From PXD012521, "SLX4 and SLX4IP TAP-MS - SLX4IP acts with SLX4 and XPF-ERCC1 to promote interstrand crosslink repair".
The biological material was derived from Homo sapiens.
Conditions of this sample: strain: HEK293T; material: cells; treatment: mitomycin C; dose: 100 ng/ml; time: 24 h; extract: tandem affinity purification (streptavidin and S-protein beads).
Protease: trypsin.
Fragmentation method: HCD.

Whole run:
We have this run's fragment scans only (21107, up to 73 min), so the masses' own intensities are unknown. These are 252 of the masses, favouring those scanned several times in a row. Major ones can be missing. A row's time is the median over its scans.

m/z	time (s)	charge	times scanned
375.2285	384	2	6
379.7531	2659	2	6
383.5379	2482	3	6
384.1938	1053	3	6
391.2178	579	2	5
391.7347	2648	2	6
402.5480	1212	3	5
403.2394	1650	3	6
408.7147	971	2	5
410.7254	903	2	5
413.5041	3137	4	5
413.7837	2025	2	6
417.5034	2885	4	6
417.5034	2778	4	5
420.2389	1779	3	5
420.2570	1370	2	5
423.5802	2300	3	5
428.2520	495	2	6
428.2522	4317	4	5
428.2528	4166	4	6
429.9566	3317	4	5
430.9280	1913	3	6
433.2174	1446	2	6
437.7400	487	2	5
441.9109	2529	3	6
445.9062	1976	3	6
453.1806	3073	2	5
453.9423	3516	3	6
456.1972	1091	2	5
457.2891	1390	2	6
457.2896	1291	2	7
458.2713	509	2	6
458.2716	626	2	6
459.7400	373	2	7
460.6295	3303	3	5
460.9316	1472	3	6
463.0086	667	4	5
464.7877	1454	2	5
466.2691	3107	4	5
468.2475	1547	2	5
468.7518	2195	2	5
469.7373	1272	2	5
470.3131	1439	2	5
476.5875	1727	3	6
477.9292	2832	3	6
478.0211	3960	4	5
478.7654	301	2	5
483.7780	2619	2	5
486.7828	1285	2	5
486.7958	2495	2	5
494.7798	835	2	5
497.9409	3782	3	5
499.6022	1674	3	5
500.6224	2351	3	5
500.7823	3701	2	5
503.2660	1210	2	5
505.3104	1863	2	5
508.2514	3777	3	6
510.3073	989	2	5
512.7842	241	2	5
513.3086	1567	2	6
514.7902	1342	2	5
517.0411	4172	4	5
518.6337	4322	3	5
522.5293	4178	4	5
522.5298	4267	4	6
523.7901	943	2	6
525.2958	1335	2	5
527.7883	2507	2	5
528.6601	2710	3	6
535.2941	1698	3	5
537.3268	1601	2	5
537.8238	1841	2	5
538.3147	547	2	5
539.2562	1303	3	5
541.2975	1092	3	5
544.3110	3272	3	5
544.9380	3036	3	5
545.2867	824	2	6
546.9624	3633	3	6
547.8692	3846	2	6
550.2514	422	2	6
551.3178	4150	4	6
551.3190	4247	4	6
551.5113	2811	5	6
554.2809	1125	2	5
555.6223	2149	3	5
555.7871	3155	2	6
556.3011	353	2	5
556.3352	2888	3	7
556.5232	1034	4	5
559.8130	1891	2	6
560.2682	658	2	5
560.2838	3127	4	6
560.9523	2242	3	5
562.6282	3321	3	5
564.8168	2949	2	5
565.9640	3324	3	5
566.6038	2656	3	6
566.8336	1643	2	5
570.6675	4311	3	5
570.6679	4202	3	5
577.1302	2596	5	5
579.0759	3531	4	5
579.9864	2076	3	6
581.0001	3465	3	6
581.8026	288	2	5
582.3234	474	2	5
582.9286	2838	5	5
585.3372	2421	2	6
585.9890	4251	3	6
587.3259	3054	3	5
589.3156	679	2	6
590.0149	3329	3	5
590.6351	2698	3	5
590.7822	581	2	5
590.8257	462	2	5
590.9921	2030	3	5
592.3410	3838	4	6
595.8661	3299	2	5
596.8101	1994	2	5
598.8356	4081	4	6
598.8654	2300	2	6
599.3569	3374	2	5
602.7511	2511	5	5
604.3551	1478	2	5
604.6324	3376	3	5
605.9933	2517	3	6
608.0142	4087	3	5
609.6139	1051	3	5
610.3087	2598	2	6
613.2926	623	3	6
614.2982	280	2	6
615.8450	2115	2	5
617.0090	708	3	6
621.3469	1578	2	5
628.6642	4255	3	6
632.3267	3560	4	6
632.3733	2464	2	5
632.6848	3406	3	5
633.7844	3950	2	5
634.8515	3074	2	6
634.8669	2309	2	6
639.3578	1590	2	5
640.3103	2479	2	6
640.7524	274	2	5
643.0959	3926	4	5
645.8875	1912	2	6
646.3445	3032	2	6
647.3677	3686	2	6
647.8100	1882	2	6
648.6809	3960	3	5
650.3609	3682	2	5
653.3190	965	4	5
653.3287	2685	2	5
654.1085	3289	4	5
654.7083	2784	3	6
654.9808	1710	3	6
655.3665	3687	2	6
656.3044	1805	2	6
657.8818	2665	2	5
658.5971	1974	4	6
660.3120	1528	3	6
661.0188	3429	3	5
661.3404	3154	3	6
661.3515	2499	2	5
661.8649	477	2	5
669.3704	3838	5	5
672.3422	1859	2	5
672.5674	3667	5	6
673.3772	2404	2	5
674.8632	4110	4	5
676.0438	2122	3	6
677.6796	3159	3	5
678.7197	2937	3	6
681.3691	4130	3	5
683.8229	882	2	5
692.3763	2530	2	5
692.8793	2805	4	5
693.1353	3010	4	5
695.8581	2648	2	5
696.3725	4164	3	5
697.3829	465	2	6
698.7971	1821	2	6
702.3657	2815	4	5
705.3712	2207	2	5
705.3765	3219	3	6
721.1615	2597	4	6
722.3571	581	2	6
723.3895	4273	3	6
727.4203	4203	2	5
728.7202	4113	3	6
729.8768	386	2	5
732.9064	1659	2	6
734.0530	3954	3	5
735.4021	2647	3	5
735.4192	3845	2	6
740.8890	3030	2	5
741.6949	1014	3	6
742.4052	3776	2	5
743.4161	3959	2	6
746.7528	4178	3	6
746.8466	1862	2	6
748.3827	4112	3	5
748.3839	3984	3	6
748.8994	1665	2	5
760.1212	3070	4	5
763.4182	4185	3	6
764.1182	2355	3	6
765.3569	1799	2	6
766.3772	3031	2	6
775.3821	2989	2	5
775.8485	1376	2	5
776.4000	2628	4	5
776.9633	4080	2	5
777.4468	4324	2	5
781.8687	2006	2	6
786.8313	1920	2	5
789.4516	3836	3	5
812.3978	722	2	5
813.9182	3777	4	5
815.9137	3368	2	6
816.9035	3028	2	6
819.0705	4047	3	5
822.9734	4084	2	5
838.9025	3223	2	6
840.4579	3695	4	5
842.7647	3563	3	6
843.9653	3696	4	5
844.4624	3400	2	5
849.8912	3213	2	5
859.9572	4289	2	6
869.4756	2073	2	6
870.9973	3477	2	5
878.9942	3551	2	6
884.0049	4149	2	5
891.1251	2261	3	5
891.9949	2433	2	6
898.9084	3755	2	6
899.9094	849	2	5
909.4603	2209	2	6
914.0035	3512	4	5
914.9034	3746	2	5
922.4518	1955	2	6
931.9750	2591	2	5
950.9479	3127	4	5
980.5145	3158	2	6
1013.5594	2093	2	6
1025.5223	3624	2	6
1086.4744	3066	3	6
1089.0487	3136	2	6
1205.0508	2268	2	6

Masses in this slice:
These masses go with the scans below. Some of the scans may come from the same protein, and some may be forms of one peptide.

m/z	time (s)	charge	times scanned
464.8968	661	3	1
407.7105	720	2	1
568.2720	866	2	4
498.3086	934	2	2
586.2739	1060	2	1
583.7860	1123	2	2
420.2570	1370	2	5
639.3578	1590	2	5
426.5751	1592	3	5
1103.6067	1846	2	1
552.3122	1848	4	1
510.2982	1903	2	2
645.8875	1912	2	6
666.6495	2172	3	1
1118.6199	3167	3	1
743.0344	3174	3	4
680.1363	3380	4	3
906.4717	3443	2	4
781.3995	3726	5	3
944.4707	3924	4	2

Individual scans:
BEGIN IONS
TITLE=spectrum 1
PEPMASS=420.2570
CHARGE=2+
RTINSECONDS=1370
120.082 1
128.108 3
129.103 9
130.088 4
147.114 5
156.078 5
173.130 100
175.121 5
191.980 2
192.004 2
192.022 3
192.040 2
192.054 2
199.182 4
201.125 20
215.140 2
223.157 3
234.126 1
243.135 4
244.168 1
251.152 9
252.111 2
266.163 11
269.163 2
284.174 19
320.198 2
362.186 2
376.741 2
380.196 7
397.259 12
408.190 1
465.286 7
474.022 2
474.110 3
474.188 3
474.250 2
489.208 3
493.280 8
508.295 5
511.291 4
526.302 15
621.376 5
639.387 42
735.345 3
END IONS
Assignments: 147.114 = y1; 284.174 = y2; 397.259 = y3; 526.302 = y4; 639.387 = y5; 320.198 = y5^2+; 376.741 = y6^2+; 201.125 = b2; 129.103 = y1-H2O; 130.088 = y1-NH3; 266.163 = y2-H2O; 508.295 = y4-H2O; 621.376 = y5-H2O; 173.130 = a2; 215.140 = int LE-CO; 223.157 = int LH-CO; 243.135 = int LE; 251.152 = int LH; 362.186 = int ELH-H2O; 380.196 = int ELH; 493.280 = int LELH
Peptide: SLLELHK, confident

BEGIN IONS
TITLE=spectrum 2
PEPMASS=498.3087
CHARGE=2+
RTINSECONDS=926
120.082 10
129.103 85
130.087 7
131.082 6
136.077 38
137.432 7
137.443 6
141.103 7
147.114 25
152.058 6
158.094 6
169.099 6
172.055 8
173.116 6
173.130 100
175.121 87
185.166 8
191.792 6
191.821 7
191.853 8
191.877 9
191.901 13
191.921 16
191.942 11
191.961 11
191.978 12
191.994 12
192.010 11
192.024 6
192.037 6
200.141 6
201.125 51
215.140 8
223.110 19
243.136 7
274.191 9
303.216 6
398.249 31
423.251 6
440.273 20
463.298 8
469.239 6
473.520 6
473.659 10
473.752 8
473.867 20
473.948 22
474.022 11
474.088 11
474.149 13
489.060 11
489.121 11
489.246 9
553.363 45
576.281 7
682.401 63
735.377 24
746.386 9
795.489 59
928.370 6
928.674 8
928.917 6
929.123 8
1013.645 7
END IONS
Against scan 1, the neutral mass is about 156.10 Da heavier. Recurring here: scan 1's b2. Shifted by that mass: that scan's y1 to 303.216 (y2 here), y2 to 440.273 (y3 here), y3 to 553.363 (y4 here), y4 to 682.401 (y5 here), y5 to 795.489 (y6 here).
Assignments: 175.121 = y1; 303.216 = y2; 440.273 = y3; 553.363 = y4; 682.401 = y5; 795.489 = y6; 398.249 = y6^2+; 201.125 = b2; 158.094 = y1-NH3; 423.251 = y3-NH3; 173.130 = a2; 215.140 = int LE-CO; 243.136 = int LE
Peptide: SLLELHKR, confident

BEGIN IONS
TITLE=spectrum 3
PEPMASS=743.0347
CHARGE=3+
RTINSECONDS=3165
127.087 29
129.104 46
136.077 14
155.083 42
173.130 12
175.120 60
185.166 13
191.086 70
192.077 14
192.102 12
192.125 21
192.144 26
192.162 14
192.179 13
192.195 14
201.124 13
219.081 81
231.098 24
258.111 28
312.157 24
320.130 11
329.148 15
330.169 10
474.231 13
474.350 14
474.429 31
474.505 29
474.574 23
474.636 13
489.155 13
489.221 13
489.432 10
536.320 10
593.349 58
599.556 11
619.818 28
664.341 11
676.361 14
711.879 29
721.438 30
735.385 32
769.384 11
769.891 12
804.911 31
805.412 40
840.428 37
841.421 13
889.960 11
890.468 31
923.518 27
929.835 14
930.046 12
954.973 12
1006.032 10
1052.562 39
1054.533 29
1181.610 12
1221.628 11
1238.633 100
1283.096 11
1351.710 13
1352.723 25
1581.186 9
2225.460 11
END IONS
Assignments: 175.120 = y1; 536.320 = y4; 593.349 = y5; 721.438 = y6; 923.518 = y7; 1052.562 = y8; 1181.610 = y9; 1238.633 = y10; 619.818 = y10^2+; 1351.710 = y11; 676.361 = y11^2+; 711.879 = y12^2+; 769.384 = y13^2+; 804.911 = y14^2+; 840.428 = y15^2+; 889.960 = y16^2+; 219.081 = b2; 320.130 = b3; 155.083 = b2-CH4SO; 191.086 = a2; 231.098 = int TE; 258.111 = int AAD; 312.157 = int TEV-H2O; 329.148 = int AADA; 330.169 = int TEV; 136.077 = imm(Y); 769.891 = y13^2+ M+1; 805.412 = y14^2+ M+1
Peptide: M[Oxidation]ATEVAADALGEEW[Oxidation]KGYVVR, fairly confident

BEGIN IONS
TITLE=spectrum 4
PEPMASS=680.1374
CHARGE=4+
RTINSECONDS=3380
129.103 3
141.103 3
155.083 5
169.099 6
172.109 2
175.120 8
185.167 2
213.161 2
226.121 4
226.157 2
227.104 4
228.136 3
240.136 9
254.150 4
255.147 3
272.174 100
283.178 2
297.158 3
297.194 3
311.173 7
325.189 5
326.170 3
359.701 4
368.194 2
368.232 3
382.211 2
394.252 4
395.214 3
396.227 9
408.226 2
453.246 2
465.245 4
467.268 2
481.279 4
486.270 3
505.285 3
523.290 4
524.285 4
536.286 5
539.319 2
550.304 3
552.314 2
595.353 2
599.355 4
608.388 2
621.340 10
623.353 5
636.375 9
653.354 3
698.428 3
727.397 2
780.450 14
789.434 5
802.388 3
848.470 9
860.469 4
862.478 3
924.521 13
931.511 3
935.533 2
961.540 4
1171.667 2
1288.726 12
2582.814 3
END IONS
Assignments: 175.120 = y1; 272.174 = y2; 486.270 = y4; 599.355 = y5; 698.428 = y6; 924.521 = y8; 780.450 = y14^2+; 935.533 = y18^2+; 228.136 = b3; 325.189 = b4; 382.211 = b5; 481.279 = b6; 552.314 = b7; 623.353 = b8; 848.470 = b11; 255.147 = y2-NH3; 297.194 = a4; 141.103 = int AP-CO; 155.083 = int PG; 169.099 = int AP; 185.167 = int VL-CO; 213.161 = int VL; 226.121 = int APG; 227.104 = int PE; 240.136 = int AAP; 254.150 = int GVP; 297.158 = int AAPG; 311.173 = int GVPG; 396.227 = int PGVAA; 408.226 = int PAAAP; 523.290 = int PPAKE; 539.319 = int PAKEI; 636.375 = int PPAKEI; 653.354 = int PEVLVD
Peptide: AGVPGVAAPGAPAAAPPAKEIPEVLVDPR, confident

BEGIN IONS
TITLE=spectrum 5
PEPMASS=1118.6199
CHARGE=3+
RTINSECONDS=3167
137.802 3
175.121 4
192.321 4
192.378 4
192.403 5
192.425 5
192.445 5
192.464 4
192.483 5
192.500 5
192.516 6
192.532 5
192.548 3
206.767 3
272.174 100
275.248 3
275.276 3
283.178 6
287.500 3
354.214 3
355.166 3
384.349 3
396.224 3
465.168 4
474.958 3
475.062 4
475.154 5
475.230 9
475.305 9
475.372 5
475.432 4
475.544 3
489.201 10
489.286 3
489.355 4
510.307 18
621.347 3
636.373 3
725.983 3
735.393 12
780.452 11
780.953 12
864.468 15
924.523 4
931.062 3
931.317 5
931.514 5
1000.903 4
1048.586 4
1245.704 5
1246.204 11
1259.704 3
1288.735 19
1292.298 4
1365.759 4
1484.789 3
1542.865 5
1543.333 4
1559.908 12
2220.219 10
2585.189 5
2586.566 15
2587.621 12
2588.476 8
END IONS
Relative to scan 4, this peptide measures about 636.32 Da heavier. Shared peaks include scan 4's y1, y2, y8 and y14^2+. Shifted by that mass: scan 4's b3 to 864.468 (b10 here), b11 to 1484.789 (b18 here).
Assignments: 175.121 = y1; 272.174 = y2; 924.523 = y8; 1559.908 = y14; 780.452 = y14^2+; 1245.704 = y26^2+; 355.166 = b4; 864.468 = b10; 1259.704 = b15; 1484.789 = b18; 510.307 = y9-H2O^2+; 1542.865 = y14-NH3; 2220.219 = y23-NH3; 621.347 = b15-H2O^2+; 283.178 = int PGK; 636.373 = int PPAKEI; 780.953 = y14^2+ M+1; 1246.204 = y26^2+ M+1
Peptide: APADPGKAGVPGVAAPGAPAAAPPAKEIPEVLVDPR, tentative

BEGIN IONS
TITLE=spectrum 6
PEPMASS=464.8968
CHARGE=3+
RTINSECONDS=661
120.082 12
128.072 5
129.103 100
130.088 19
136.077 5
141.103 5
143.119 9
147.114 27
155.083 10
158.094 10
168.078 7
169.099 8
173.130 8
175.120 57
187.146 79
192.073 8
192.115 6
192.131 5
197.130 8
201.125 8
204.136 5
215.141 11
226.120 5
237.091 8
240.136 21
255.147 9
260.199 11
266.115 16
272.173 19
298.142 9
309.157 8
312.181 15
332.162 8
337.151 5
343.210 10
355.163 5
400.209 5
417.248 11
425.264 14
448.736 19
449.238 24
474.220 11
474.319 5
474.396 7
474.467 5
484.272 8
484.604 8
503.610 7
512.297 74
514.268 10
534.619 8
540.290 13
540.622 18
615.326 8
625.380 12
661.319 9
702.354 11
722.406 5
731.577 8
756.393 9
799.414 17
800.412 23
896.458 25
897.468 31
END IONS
Assignments: 175.120 = y1; 312.181 = y2; 425.264 = y3; 512.297 = y4; 625.380 = y5; 158.094 = y1-NH3; 240.136 = b2-H2O
Peptide: EKM[Oxidation]SM[Oxidation]EISIHR, confident

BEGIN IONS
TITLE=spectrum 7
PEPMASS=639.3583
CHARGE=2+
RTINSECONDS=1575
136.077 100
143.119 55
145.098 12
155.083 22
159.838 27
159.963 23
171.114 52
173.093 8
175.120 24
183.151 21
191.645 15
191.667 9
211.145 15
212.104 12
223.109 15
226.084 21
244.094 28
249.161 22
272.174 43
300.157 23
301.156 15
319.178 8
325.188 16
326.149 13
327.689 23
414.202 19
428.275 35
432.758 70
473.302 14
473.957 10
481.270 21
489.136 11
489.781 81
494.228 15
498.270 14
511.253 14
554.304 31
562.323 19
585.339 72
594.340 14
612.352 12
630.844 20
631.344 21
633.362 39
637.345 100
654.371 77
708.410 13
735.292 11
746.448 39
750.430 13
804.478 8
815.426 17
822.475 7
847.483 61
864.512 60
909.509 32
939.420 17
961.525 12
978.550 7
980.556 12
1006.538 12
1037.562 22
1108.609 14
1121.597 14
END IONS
Assignments: 175.120 = y1; 272.174 = y2; 428.275 = y3; 654.371 = y5; 327.689 = y5^2+; 864.512 = y7; 432.758 = y7^2+; 978.550 = y8; 489.781 = y8^2+; 554.304 = y9^2+; 171.114 = b2; 300.157 = b3; 414.202 = b4; 511.253 = b5; 1006.538 = b9; 637.345 = y5-NH3; 319.178 = y5-NH3^2+; 750.430 = y6-NH3; 847.483 = y7-NH3; 961.525 = y8-NH3; 481.270 = y8-NH3^2+; 494.228 = b5-NH3; 143.119 = a2; 630.844 = parent-NH3^2+; 183.151 = int PL-CO; 211.145 = int PL; 212.104 = int NP; 226.084 = int EN-H2O; 244.094 = int EN; 325.188 = int NPL; 631.344 = parent-NH3^2+ M+1
Peptide: GLENPLPERPR, confident

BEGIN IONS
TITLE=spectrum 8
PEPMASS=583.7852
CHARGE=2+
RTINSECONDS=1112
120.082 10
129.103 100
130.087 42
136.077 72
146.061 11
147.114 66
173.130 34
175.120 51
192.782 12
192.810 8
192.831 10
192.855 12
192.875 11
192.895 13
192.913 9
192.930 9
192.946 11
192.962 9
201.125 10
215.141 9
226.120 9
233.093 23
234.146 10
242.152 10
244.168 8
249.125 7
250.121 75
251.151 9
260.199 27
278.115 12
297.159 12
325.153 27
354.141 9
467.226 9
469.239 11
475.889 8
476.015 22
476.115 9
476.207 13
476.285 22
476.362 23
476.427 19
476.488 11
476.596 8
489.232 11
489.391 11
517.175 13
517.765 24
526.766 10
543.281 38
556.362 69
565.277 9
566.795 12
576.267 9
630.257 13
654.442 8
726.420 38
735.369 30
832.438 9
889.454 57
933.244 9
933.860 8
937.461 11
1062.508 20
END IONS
Assignments: 147.114 = y1; 260.199 = y2; 726.420 = y6; 889.454 = y7; 526.766 = y8^2+; 278.115 = b2; 129.103 = y1-H2O; 130.087 = y1-NH3; 250.121 = a2; 354.141 = int SEH; 467.226 = int SEHL; 517.175 = int M[Dioxidation]SEH; 136.077 = imm(Y)
Peptide: NYM[Dioxidation]SEHLLK, fairly confident

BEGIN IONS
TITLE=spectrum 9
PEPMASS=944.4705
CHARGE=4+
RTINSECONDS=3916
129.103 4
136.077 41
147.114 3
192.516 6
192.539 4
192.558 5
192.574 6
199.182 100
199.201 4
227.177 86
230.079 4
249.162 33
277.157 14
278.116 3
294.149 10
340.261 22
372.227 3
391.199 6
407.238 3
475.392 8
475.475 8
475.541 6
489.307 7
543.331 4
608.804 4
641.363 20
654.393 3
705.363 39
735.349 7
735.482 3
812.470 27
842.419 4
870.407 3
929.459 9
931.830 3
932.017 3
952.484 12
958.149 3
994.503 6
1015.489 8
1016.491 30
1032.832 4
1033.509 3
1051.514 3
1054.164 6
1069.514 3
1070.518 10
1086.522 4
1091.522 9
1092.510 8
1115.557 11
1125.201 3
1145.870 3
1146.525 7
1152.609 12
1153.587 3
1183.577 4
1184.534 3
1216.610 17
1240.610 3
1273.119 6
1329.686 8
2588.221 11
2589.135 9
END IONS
Assignments: 147.114 = y1; 294.149 = y2; 407.238 = y3; 705.363 = y6; 842.419 = y7; 929.459 = y8; 1016.491 = y9; 1115.557 = y10; 1216.610 = y11; 608.804 = y11^2+; 1329.686 = y12; 1069.514 = y19^2+; 1091.522 = y29^3+; 1145.870 = y30^3+; 1183.577 = y31^3+; 227.177 = b2; 340.261 = b3; 129.103 = y1-H2O; 641.363 = y6-CH4SO; 952.484 = y9-CH4SO; 1152.609 = y11-CH4SO; 199.182 = a2; 230.079 = int ND; 249.162 = int LY-CO; 277.157 = int LY; 278.116 = int YN; 391.199 = int LYN; 136.077 = imm(Y)
Peptide: LILYNDGDSLQYIERDGTESYLTVSSHPNSLM[Oxidation]K, fairly confident

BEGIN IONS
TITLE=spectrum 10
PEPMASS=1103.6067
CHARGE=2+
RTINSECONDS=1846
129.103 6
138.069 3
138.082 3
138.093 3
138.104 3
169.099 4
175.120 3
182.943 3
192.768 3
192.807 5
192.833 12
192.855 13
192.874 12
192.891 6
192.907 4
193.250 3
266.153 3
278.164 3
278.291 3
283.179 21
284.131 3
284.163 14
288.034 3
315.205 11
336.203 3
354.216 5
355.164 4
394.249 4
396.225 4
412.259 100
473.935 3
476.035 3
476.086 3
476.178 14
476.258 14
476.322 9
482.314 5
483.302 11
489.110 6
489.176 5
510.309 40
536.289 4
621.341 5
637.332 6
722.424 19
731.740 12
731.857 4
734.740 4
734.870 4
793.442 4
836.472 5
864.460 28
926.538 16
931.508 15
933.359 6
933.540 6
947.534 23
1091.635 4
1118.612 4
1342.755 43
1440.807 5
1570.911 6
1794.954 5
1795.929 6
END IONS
Assignments: 315.205 = y3; 412.259 = y4; 483.302 = y5; 722.424 = y8; 947.534 = y11; 1342.755 = y16; 926.538 = y22^2+; 169.099 = b2; 355.164 = b4; 637.332 = b7; 864.460 = b10; 1794.954 = b22; 129.103 = y1-H2O; 394.249 = y4-H2O; 621.341 = b15-H2O^2+; 836.472 = a10; 266.153 = int APP; 283.179 = int PGK; 354.216 = int PGKA; 396.225 = int PGVAA; 510.309 = int PGKAGV
Peptide: APADPGKAGVPGVAAPGAPAAAPPAK, fairly confident

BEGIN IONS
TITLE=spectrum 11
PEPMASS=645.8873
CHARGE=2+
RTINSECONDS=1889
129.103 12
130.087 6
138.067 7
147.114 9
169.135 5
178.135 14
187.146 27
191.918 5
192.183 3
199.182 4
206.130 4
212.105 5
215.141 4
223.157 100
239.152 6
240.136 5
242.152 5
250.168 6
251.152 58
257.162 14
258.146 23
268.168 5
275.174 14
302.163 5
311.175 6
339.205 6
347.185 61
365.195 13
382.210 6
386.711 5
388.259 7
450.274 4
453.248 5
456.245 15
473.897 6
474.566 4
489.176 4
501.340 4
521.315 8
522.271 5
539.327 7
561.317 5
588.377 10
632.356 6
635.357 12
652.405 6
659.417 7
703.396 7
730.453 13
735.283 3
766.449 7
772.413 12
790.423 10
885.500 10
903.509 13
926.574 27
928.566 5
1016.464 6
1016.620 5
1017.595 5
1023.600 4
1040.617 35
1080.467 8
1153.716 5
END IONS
Assignments: 147.114 = y1; 275.174 = y2; 388.259 = y3; 501.340 = y4; 588.377 = y5; 659.417 = y6; 730.453 = y7; 926.574 = y9; 1040.617 = y10; 1153.716 = y11; 251.152 = b2; 365.195 = b3; 561.317 = b5; 632.356 = b6; 703.396 = b7; 790.423 = b8; 903.509 = b9; 129.103 = y1-H2O; 130.087 = y1-NH3; 257.162 = y2-H2O; 258.146 = y2-NH3; 1023.600 = y10-NH3; 347.185 = b3-H2O; 772.413 = b8-H2O; 386.711 = b8-H2O^2+; 885.500 = b9-H2O; 223.157 = a2; 212.105 = int NP; 242.152 = int IQ; 268.168 = int PVA; 311.175 = int NPV; 339.205 = int PVAA; 382.210 = int NPVA
Peptide: HINPVAASLIQK, confident

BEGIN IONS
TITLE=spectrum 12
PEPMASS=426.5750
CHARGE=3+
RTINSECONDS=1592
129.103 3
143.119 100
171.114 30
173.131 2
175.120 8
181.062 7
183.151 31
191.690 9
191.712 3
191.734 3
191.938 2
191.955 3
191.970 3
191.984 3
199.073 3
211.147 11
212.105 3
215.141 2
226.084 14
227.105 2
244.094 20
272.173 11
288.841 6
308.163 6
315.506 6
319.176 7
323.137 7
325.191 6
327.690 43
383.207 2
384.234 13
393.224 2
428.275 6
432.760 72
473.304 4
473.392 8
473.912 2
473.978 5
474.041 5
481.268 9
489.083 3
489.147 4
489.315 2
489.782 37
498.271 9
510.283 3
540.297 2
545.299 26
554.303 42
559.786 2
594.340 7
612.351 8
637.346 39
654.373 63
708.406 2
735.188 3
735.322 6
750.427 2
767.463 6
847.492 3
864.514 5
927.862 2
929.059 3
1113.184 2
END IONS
Same neutral mass as scan 7, in a different charge state and at about the same time. Shared peaks include scan 7's y2, y3, y5, y5^2+, y7, y7^2+, y8^2+ and y9^2+.
Assignments: 175.120 = y1; 272.173 = y2; 428.275 = y3; 654.373 = y5; 327.690 = y5^2+; 767.463 = y6; 384.234 = y6^2+; 864.514 = y7; 432.760 = y7^2+; 489.782 = y8^2+; 554.303 = y9^2+; 171.114 = b2; 540.297 = y4-NH3; 637.346 = y5-NH3; 319.176 = y5-NH3^2+; 750.427 = y6-NH3; 847.492 = y7-NH3; 481.268 = y8-NH3^2+; 545.299 = y9-H2O^2+; 143.119 = a2; 183.151 = int PL-CO; 211.147 = int PL; 212.105 = int NP; 226.084 = int EN-H2O; 227.105 = int PE; 244.094 = int EN; 325.191 = int NPL; 383.207 = int PER
Peptide: GLENPLPERPR, confident

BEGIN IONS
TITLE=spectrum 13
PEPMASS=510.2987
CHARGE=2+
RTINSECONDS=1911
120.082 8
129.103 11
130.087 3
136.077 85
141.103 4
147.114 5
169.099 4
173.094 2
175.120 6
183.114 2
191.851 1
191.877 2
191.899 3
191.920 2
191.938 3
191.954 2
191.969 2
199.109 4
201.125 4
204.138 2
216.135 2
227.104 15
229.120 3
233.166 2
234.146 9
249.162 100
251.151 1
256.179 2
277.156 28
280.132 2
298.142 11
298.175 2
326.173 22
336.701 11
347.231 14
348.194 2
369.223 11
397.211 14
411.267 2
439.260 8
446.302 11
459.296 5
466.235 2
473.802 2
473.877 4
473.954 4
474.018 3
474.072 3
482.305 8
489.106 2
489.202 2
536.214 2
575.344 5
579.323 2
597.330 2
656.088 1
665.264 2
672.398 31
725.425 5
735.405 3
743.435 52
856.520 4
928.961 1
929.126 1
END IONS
Assignments: 147.114 = y1; 234.146 = y2; 347.231 = y3; 446.302 = y4; 575.344 = y5; 672.398 = y6; 336.701 = y6^2+; 743.435 = y7; 856.520 = y8; 277.156 = b2; 348.194 = b3; 129.103 = y1-H2O; 130.087 = y1-NH3; 216.135 = y2-H2O; 725.425 = y7-H2O; 249.162 = a2; 141.103 = int AP-CO; 169.099 = int AP; 183.114 = int LS-H2O; 199.109 = int PE-CO; 201.125 = int LS; 227.104 = int PE; 229.120 = int EV; 280.132 = int APE-H2O; 298.142 = int APE; 326.173 = int PEV; 397.211 = int APEV; 439.260 = int PEVL; 136.077 = imm(Y)
Peptide: YIAPEVLSK, confident

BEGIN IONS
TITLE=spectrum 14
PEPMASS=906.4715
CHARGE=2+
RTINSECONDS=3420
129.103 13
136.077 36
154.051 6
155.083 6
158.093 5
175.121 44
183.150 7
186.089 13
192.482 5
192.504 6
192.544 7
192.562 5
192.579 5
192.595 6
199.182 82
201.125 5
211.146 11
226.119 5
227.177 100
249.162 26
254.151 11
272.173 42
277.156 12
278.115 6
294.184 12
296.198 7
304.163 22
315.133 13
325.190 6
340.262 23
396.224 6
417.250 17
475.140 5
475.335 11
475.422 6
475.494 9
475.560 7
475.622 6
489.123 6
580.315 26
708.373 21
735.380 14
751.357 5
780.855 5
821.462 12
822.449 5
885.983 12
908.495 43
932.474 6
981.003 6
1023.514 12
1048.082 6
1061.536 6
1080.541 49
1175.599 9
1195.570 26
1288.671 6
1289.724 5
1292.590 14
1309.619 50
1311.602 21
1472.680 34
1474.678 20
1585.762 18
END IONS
Assignments: 175.121 = y1; 304.163 = y2; 417.250 = y3; 580.315 = y4; 708.373 = y5; 821.462 = y6; 908.495 = y7; 1023.514 = y8; 1080.541 = y9; 1195.570 = y10; 1309.619 = y11; 1472.680 = y12; 1585.762 = y13; 227.177 = b2; 340.262 = b3; 158.093 = y1-NH3; 1292.590 = y11-NH3; 199.182 = a2; 201.125 = int SL; 249.162 = int LY-CO; 277.156 = int LY; 278.115 = int YN; 136.077 = imm(Y)
Peptide: LILYNDGDSLQYIER, confident

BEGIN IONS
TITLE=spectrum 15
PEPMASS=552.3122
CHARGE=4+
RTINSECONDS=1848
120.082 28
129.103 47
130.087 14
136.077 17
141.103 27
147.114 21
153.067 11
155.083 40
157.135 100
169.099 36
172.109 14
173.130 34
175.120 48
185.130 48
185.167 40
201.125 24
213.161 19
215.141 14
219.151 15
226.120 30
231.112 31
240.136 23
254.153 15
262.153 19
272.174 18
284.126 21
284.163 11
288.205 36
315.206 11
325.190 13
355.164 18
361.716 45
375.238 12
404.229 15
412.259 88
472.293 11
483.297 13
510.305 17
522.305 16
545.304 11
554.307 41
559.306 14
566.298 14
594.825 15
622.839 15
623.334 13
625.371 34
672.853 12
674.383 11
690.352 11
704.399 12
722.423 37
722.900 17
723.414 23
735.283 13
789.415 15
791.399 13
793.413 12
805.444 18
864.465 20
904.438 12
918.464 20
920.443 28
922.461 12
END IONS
The same neutral mass as scan 10, in a different charge state and at about the same time. Shared peaks include that scan's b2, b4, b10, y3, y4, y5 and y8.
Assignments: 147.114 = y1; 315.206 = y3; 412.259 = y4; 483.297 = y5; 625.371 = y7; 722.423 = y8; 361.716 = y8^2+; 545.304 = y13^2+; 169.099 = b2; 240.136 = b3; 355.164 = b4; 864.465 = b10; 559.306 = b13^2+; 594.825 = b14^2+; 129.103 = y1-H2O; 130.087 = y1-NH3; 201.125 = y2-NH3; 141.103 = a2; 226.120 = int APG; 254.153 = int GVP; 284.126 = int PAD; 325.190 = int AGVP; 510.305 = int PGKAGV; 566.298 = int PADPGK
Peptide: APADPGKAGVPGVAAPGAPAAAPPAK, fairly confident

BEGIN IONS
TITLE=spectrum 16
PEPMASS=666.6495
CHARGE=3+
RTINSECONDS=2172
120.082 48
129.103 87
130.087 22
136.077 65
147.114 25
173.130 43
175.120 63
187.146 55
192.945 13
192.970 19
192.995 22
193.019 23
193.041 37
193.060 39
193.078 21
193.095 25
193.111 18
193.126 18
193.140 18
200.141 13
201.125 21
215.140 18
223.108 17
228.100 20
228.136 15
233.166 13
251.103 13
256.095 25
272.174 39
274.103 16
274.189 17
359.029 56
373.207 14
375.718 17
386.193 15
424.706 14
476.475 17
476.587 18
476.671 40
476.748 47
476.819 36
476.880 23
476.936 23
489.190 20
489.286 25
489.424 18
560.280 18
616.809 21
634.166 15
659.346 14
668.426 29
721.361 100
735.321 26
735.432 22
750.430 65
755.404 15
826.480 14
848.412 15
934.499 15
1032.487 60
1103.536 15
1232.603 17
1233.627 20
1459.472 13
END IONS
Assignments: 147.114 = y1; 721.361 = y6; 1032.487 = y9; 1232.603 = y11; 616.809 = y11^2+; 274.103 = b3; 129.103 = y1-H2O; 130.087 = y1-NH3; 256.095 = b3-H2O; 136.077 = imm(Y)
Peptide: DGTESYLTVSSHPNSLM[Dioxidation]K, doubtful

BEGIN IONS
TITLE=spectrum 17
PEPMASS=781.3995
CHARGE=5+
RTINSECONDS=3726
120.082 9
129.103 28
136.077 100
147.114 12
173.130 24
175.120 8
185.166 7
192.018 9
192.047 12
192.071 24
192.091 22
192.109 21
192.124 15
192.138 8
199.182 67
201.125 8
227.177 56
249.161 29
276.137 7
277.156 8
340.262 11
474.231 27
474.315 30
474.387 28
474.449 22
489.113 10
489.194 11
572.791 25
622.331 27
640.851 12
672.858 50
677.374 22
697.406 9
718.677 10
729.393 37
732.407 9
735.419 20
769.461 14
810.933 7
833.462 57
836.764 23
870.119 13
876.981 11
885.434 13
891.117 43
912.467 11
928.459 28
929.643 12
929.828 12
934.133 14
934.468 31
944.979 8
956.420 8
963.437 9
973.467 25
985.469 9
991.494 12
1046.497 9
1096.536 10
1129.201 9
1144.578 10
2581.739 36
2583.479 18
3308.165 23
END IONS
Compared with scan 9, this peptide measures about 128.11 Da heavier. Shared peaks include that scan's b2, b3 and y1. Shifted by that mass, divided by the ion's charge: that scan's y6 to 833.462 (y7 here), y9 to 1144.578 (y10 here), y11^2+ to 672.858 (y12^2+ here).
Assignments: 147.114 = y1; 833.462 = y7; 1144.578 = y10; 572.791 = y10^2+; 622.331 = y11^2+; 672.858 = y12^2+; 729.393 = y13^2+; 810.933 = y14^2+; 836.764 = y22^3+; 891.117 = y23^3+; 227.177 = b2; 340.262 = b3; 732.407 = b6; 991.494 = b9; 129.103 = y1-H2O; 769.461 = y7-CH4SO; 1046.497 = y19-H2O^2+; 973.467 = b9-H2O; 199.182 = a2; 173.130 = int SL-CO; 201.125 = int SL; 249.161 = int LY-CO; 277.156 = int LY; 136.077 = imm(Y)
Peptide: LILYNDGDSLQYIERDGTESYLTVSSHPNSLM[Oxidation]KK, fairly confident

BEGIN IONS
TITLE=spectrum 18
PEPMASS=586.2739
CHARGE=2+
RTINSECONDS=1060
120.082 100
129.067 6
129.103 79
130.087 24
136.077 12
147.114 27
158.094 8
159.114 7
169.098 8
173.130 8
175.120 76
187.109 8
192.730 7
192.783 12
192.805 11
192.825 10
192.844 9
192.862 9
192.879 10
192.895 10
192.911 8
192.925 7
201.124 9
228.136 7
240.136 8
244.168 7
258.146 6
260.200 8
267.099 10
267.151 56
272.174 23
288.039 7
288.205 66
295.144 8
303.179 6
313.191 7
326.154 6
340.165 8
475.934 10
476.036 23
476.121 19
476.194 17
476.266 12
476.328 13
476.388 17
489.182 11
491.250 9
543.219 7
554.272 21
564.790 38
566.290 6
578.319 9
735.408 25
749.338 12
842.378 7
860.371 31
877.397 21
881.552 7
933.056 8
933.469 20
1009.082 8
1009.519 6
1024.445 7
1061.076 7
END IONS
Assignments: 147.114 = y1; 491.250 = y4; 749.338 = y6; 877.397 = y7; 295.144 = b2; 129.103 = y1-H2O; 130.087 = y1-NH3; 258.146 = y2-H2O; 860.371 = y7-NH3; 267.151 = a2; 120.082 = imm(F)
Peptide: FFQEENTEK, fairly confident

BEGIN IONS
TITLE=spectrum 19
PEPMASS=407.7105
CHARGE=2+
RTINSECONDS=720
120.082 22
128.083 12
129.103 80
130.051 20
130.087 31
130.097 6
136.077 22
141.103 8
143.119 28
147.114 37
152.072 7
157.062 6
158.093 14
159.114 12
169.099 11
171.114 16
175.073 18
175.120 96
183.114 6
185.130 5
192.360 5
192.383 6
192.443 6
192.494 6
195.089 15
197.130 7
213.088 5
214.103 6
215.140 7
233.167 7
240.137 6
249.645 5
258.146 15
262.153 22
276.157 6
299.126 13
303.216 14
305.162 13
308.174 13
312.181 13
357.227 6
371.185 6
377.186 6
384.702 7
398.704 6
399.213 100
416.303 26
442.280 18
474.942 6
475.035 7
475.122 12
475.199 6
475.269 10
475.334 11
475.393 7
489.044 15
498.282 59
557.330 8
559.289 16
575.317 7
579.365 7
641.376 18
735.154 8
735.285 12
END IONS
Assignments: nothing assigned
Peptide: unknown

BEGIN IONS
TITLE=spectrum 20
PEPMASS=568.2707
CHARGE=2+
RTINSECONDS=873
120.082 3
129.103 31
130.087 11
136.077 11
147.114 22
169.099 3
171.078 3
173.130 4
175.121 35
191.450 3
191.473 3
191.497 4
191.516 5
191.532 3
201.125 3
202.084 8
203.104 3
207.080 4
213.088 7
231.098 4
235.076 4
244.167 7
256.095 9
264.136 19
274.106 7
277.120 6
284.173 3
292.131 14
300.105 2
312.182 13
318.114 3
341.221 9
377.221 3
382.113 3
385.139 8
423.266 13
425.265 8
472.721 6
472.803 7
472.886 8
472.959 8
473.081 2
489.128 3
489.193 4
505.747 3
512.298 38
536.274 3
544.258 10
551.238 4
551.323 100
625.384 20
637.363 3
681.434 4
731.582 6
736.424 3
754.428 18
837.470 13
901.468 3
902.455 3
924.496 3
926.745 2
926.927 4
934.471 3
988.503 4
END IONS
Against scan 6, the neutral mass is about 257.14 Da lighter. The peaks in common include scan 6's y1, y2, y3, y4 and y5.
Assignments: 175.121 = y1; 312.182 = y2; 425.265 = y3; 512.298 = y4; 625.384 = y5; 754.428 = y6; 901.468 = y7; 988.503 = y8; 235.076 = b2; 382.113 = b3; 736.424 = y6-H2O; 837.470 = y7-CH4SO; 924.496 = y8-CH4SO; 171.078 = b2-CH4SO; 318.114 = b3-CH4SO; 207.080 = a2; 536.274 = parent-CH4SO^2+
Peptide: M[Oxidation]SM[Oxidation]EISIHR, confident

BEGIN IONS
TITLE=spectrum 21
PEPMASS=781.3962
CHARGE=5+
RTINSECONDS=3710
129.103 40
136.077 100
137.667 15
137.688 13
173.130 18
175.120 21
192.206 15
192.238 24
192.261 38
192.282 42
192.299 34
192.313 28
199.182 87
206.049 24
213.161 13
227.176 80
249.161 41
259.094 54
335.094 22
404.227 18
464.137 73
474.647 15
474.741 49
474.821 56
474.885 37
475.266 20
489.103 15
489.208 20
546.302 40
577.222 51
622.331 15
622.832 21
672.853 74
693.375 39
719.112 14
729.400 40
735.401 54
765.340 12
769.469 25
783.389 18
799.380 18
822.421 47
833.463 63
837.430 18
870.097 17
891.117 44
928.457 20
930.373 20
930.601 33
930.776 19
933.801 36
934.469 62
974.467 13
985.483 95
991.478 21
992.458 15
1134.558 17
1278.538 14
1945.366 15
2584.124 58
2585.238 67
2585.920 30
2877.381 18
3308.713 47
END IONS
Assignments: 833.463 = y7; 622.331 = y11^2+; 672.853 = y12^2+; 729.400 = y13^2+; 891.117 = y23^3+; 933.801 = y24^3+; 227.176 = b2; 991.478 = b9; 129.103 = y1-H2O; 974.467 = b17-H2O^2+; 199.182 = a2; 136.077 = imm(Y); 622.832 = y11^2+ M+1
Peptide: LILYNDGDSLQYIERDGTESYLTVSSHPNSLM[Oxidation]KK, doubtful

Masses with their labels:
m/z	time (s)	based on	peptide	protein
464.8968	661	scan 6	EKM[Oxidation]SM[Oxidation]EISIHR	PLK1
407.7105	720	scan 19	unknown	-
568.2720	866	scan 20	M[Oxidation]SM[Oxidation]EISIHR	PLK1
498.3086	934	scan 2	SLLELHKR	PLK1
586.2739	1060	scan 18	FFQEENTEK	PSMD12
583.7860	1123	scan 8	NYM[Dioxidation]SEHLLK	PLK1
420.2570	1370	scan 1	SLLELHK	PLK1 (or a close relative)
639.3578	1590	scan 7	GLENPLPERPR	PLK1
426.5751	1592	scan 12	GLENPLPERPR	PLK1
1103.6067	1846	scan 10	APADPGKAGVPGVAAPGAPAAAPPAK	PLK1
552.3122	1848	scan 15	APADPGKAGVPGVAAPGAPAAAPPAK	PLK1
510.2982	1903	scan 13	YIAPEVLSK	PLK1
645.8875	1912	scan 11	HINPVAASLIQK	PLK1
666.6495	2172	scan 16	DGTESYLTVSSHPNSLM[Dioxidation]K (only a guess)	PLK1, if the peptide is right
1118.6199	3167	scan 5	APADPGKAGVPGVAAPGAPAAAPPAKEIPEVLVDPR (uncertain)	PLK1, if the peptide is right
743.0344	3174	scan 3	M[Oxidation]ATEVAADALGEEW[Oxidation]KGYVVR	RPS6
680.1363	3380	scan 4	AGVPGVAAPGAPAAAPPAKEIPEVLVDPR	PLK1
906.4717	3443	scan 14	LILYNDGDSLQYIER	PLK1
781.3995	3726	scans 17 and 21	LILYNDGDSLQYIERDGTESYLTVSSHPNSLM[Oxidation]KK	PLK1
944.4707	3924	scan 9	LILYNDGDSLQYIERDGTESYLTVSSHPNSLM[Oxidation]K	PLK1

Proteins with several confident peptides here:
- Scans 1, 2, 4, 6, 7, 8, 9, 10, 11, 12, 13, 14, 15, 17 and 20: 13 peptides of Serine/threonine-protein kinase PLK1 (PLK1, P53350). These scans cover residues 13-48, 96-106, 137-144, 217-225, 273-284, 346-356, 442-475 and 484-492 of its 603 residues. 1 of the peptides could also come from a close relative. Scans 5, 16 and 21 may belong here too.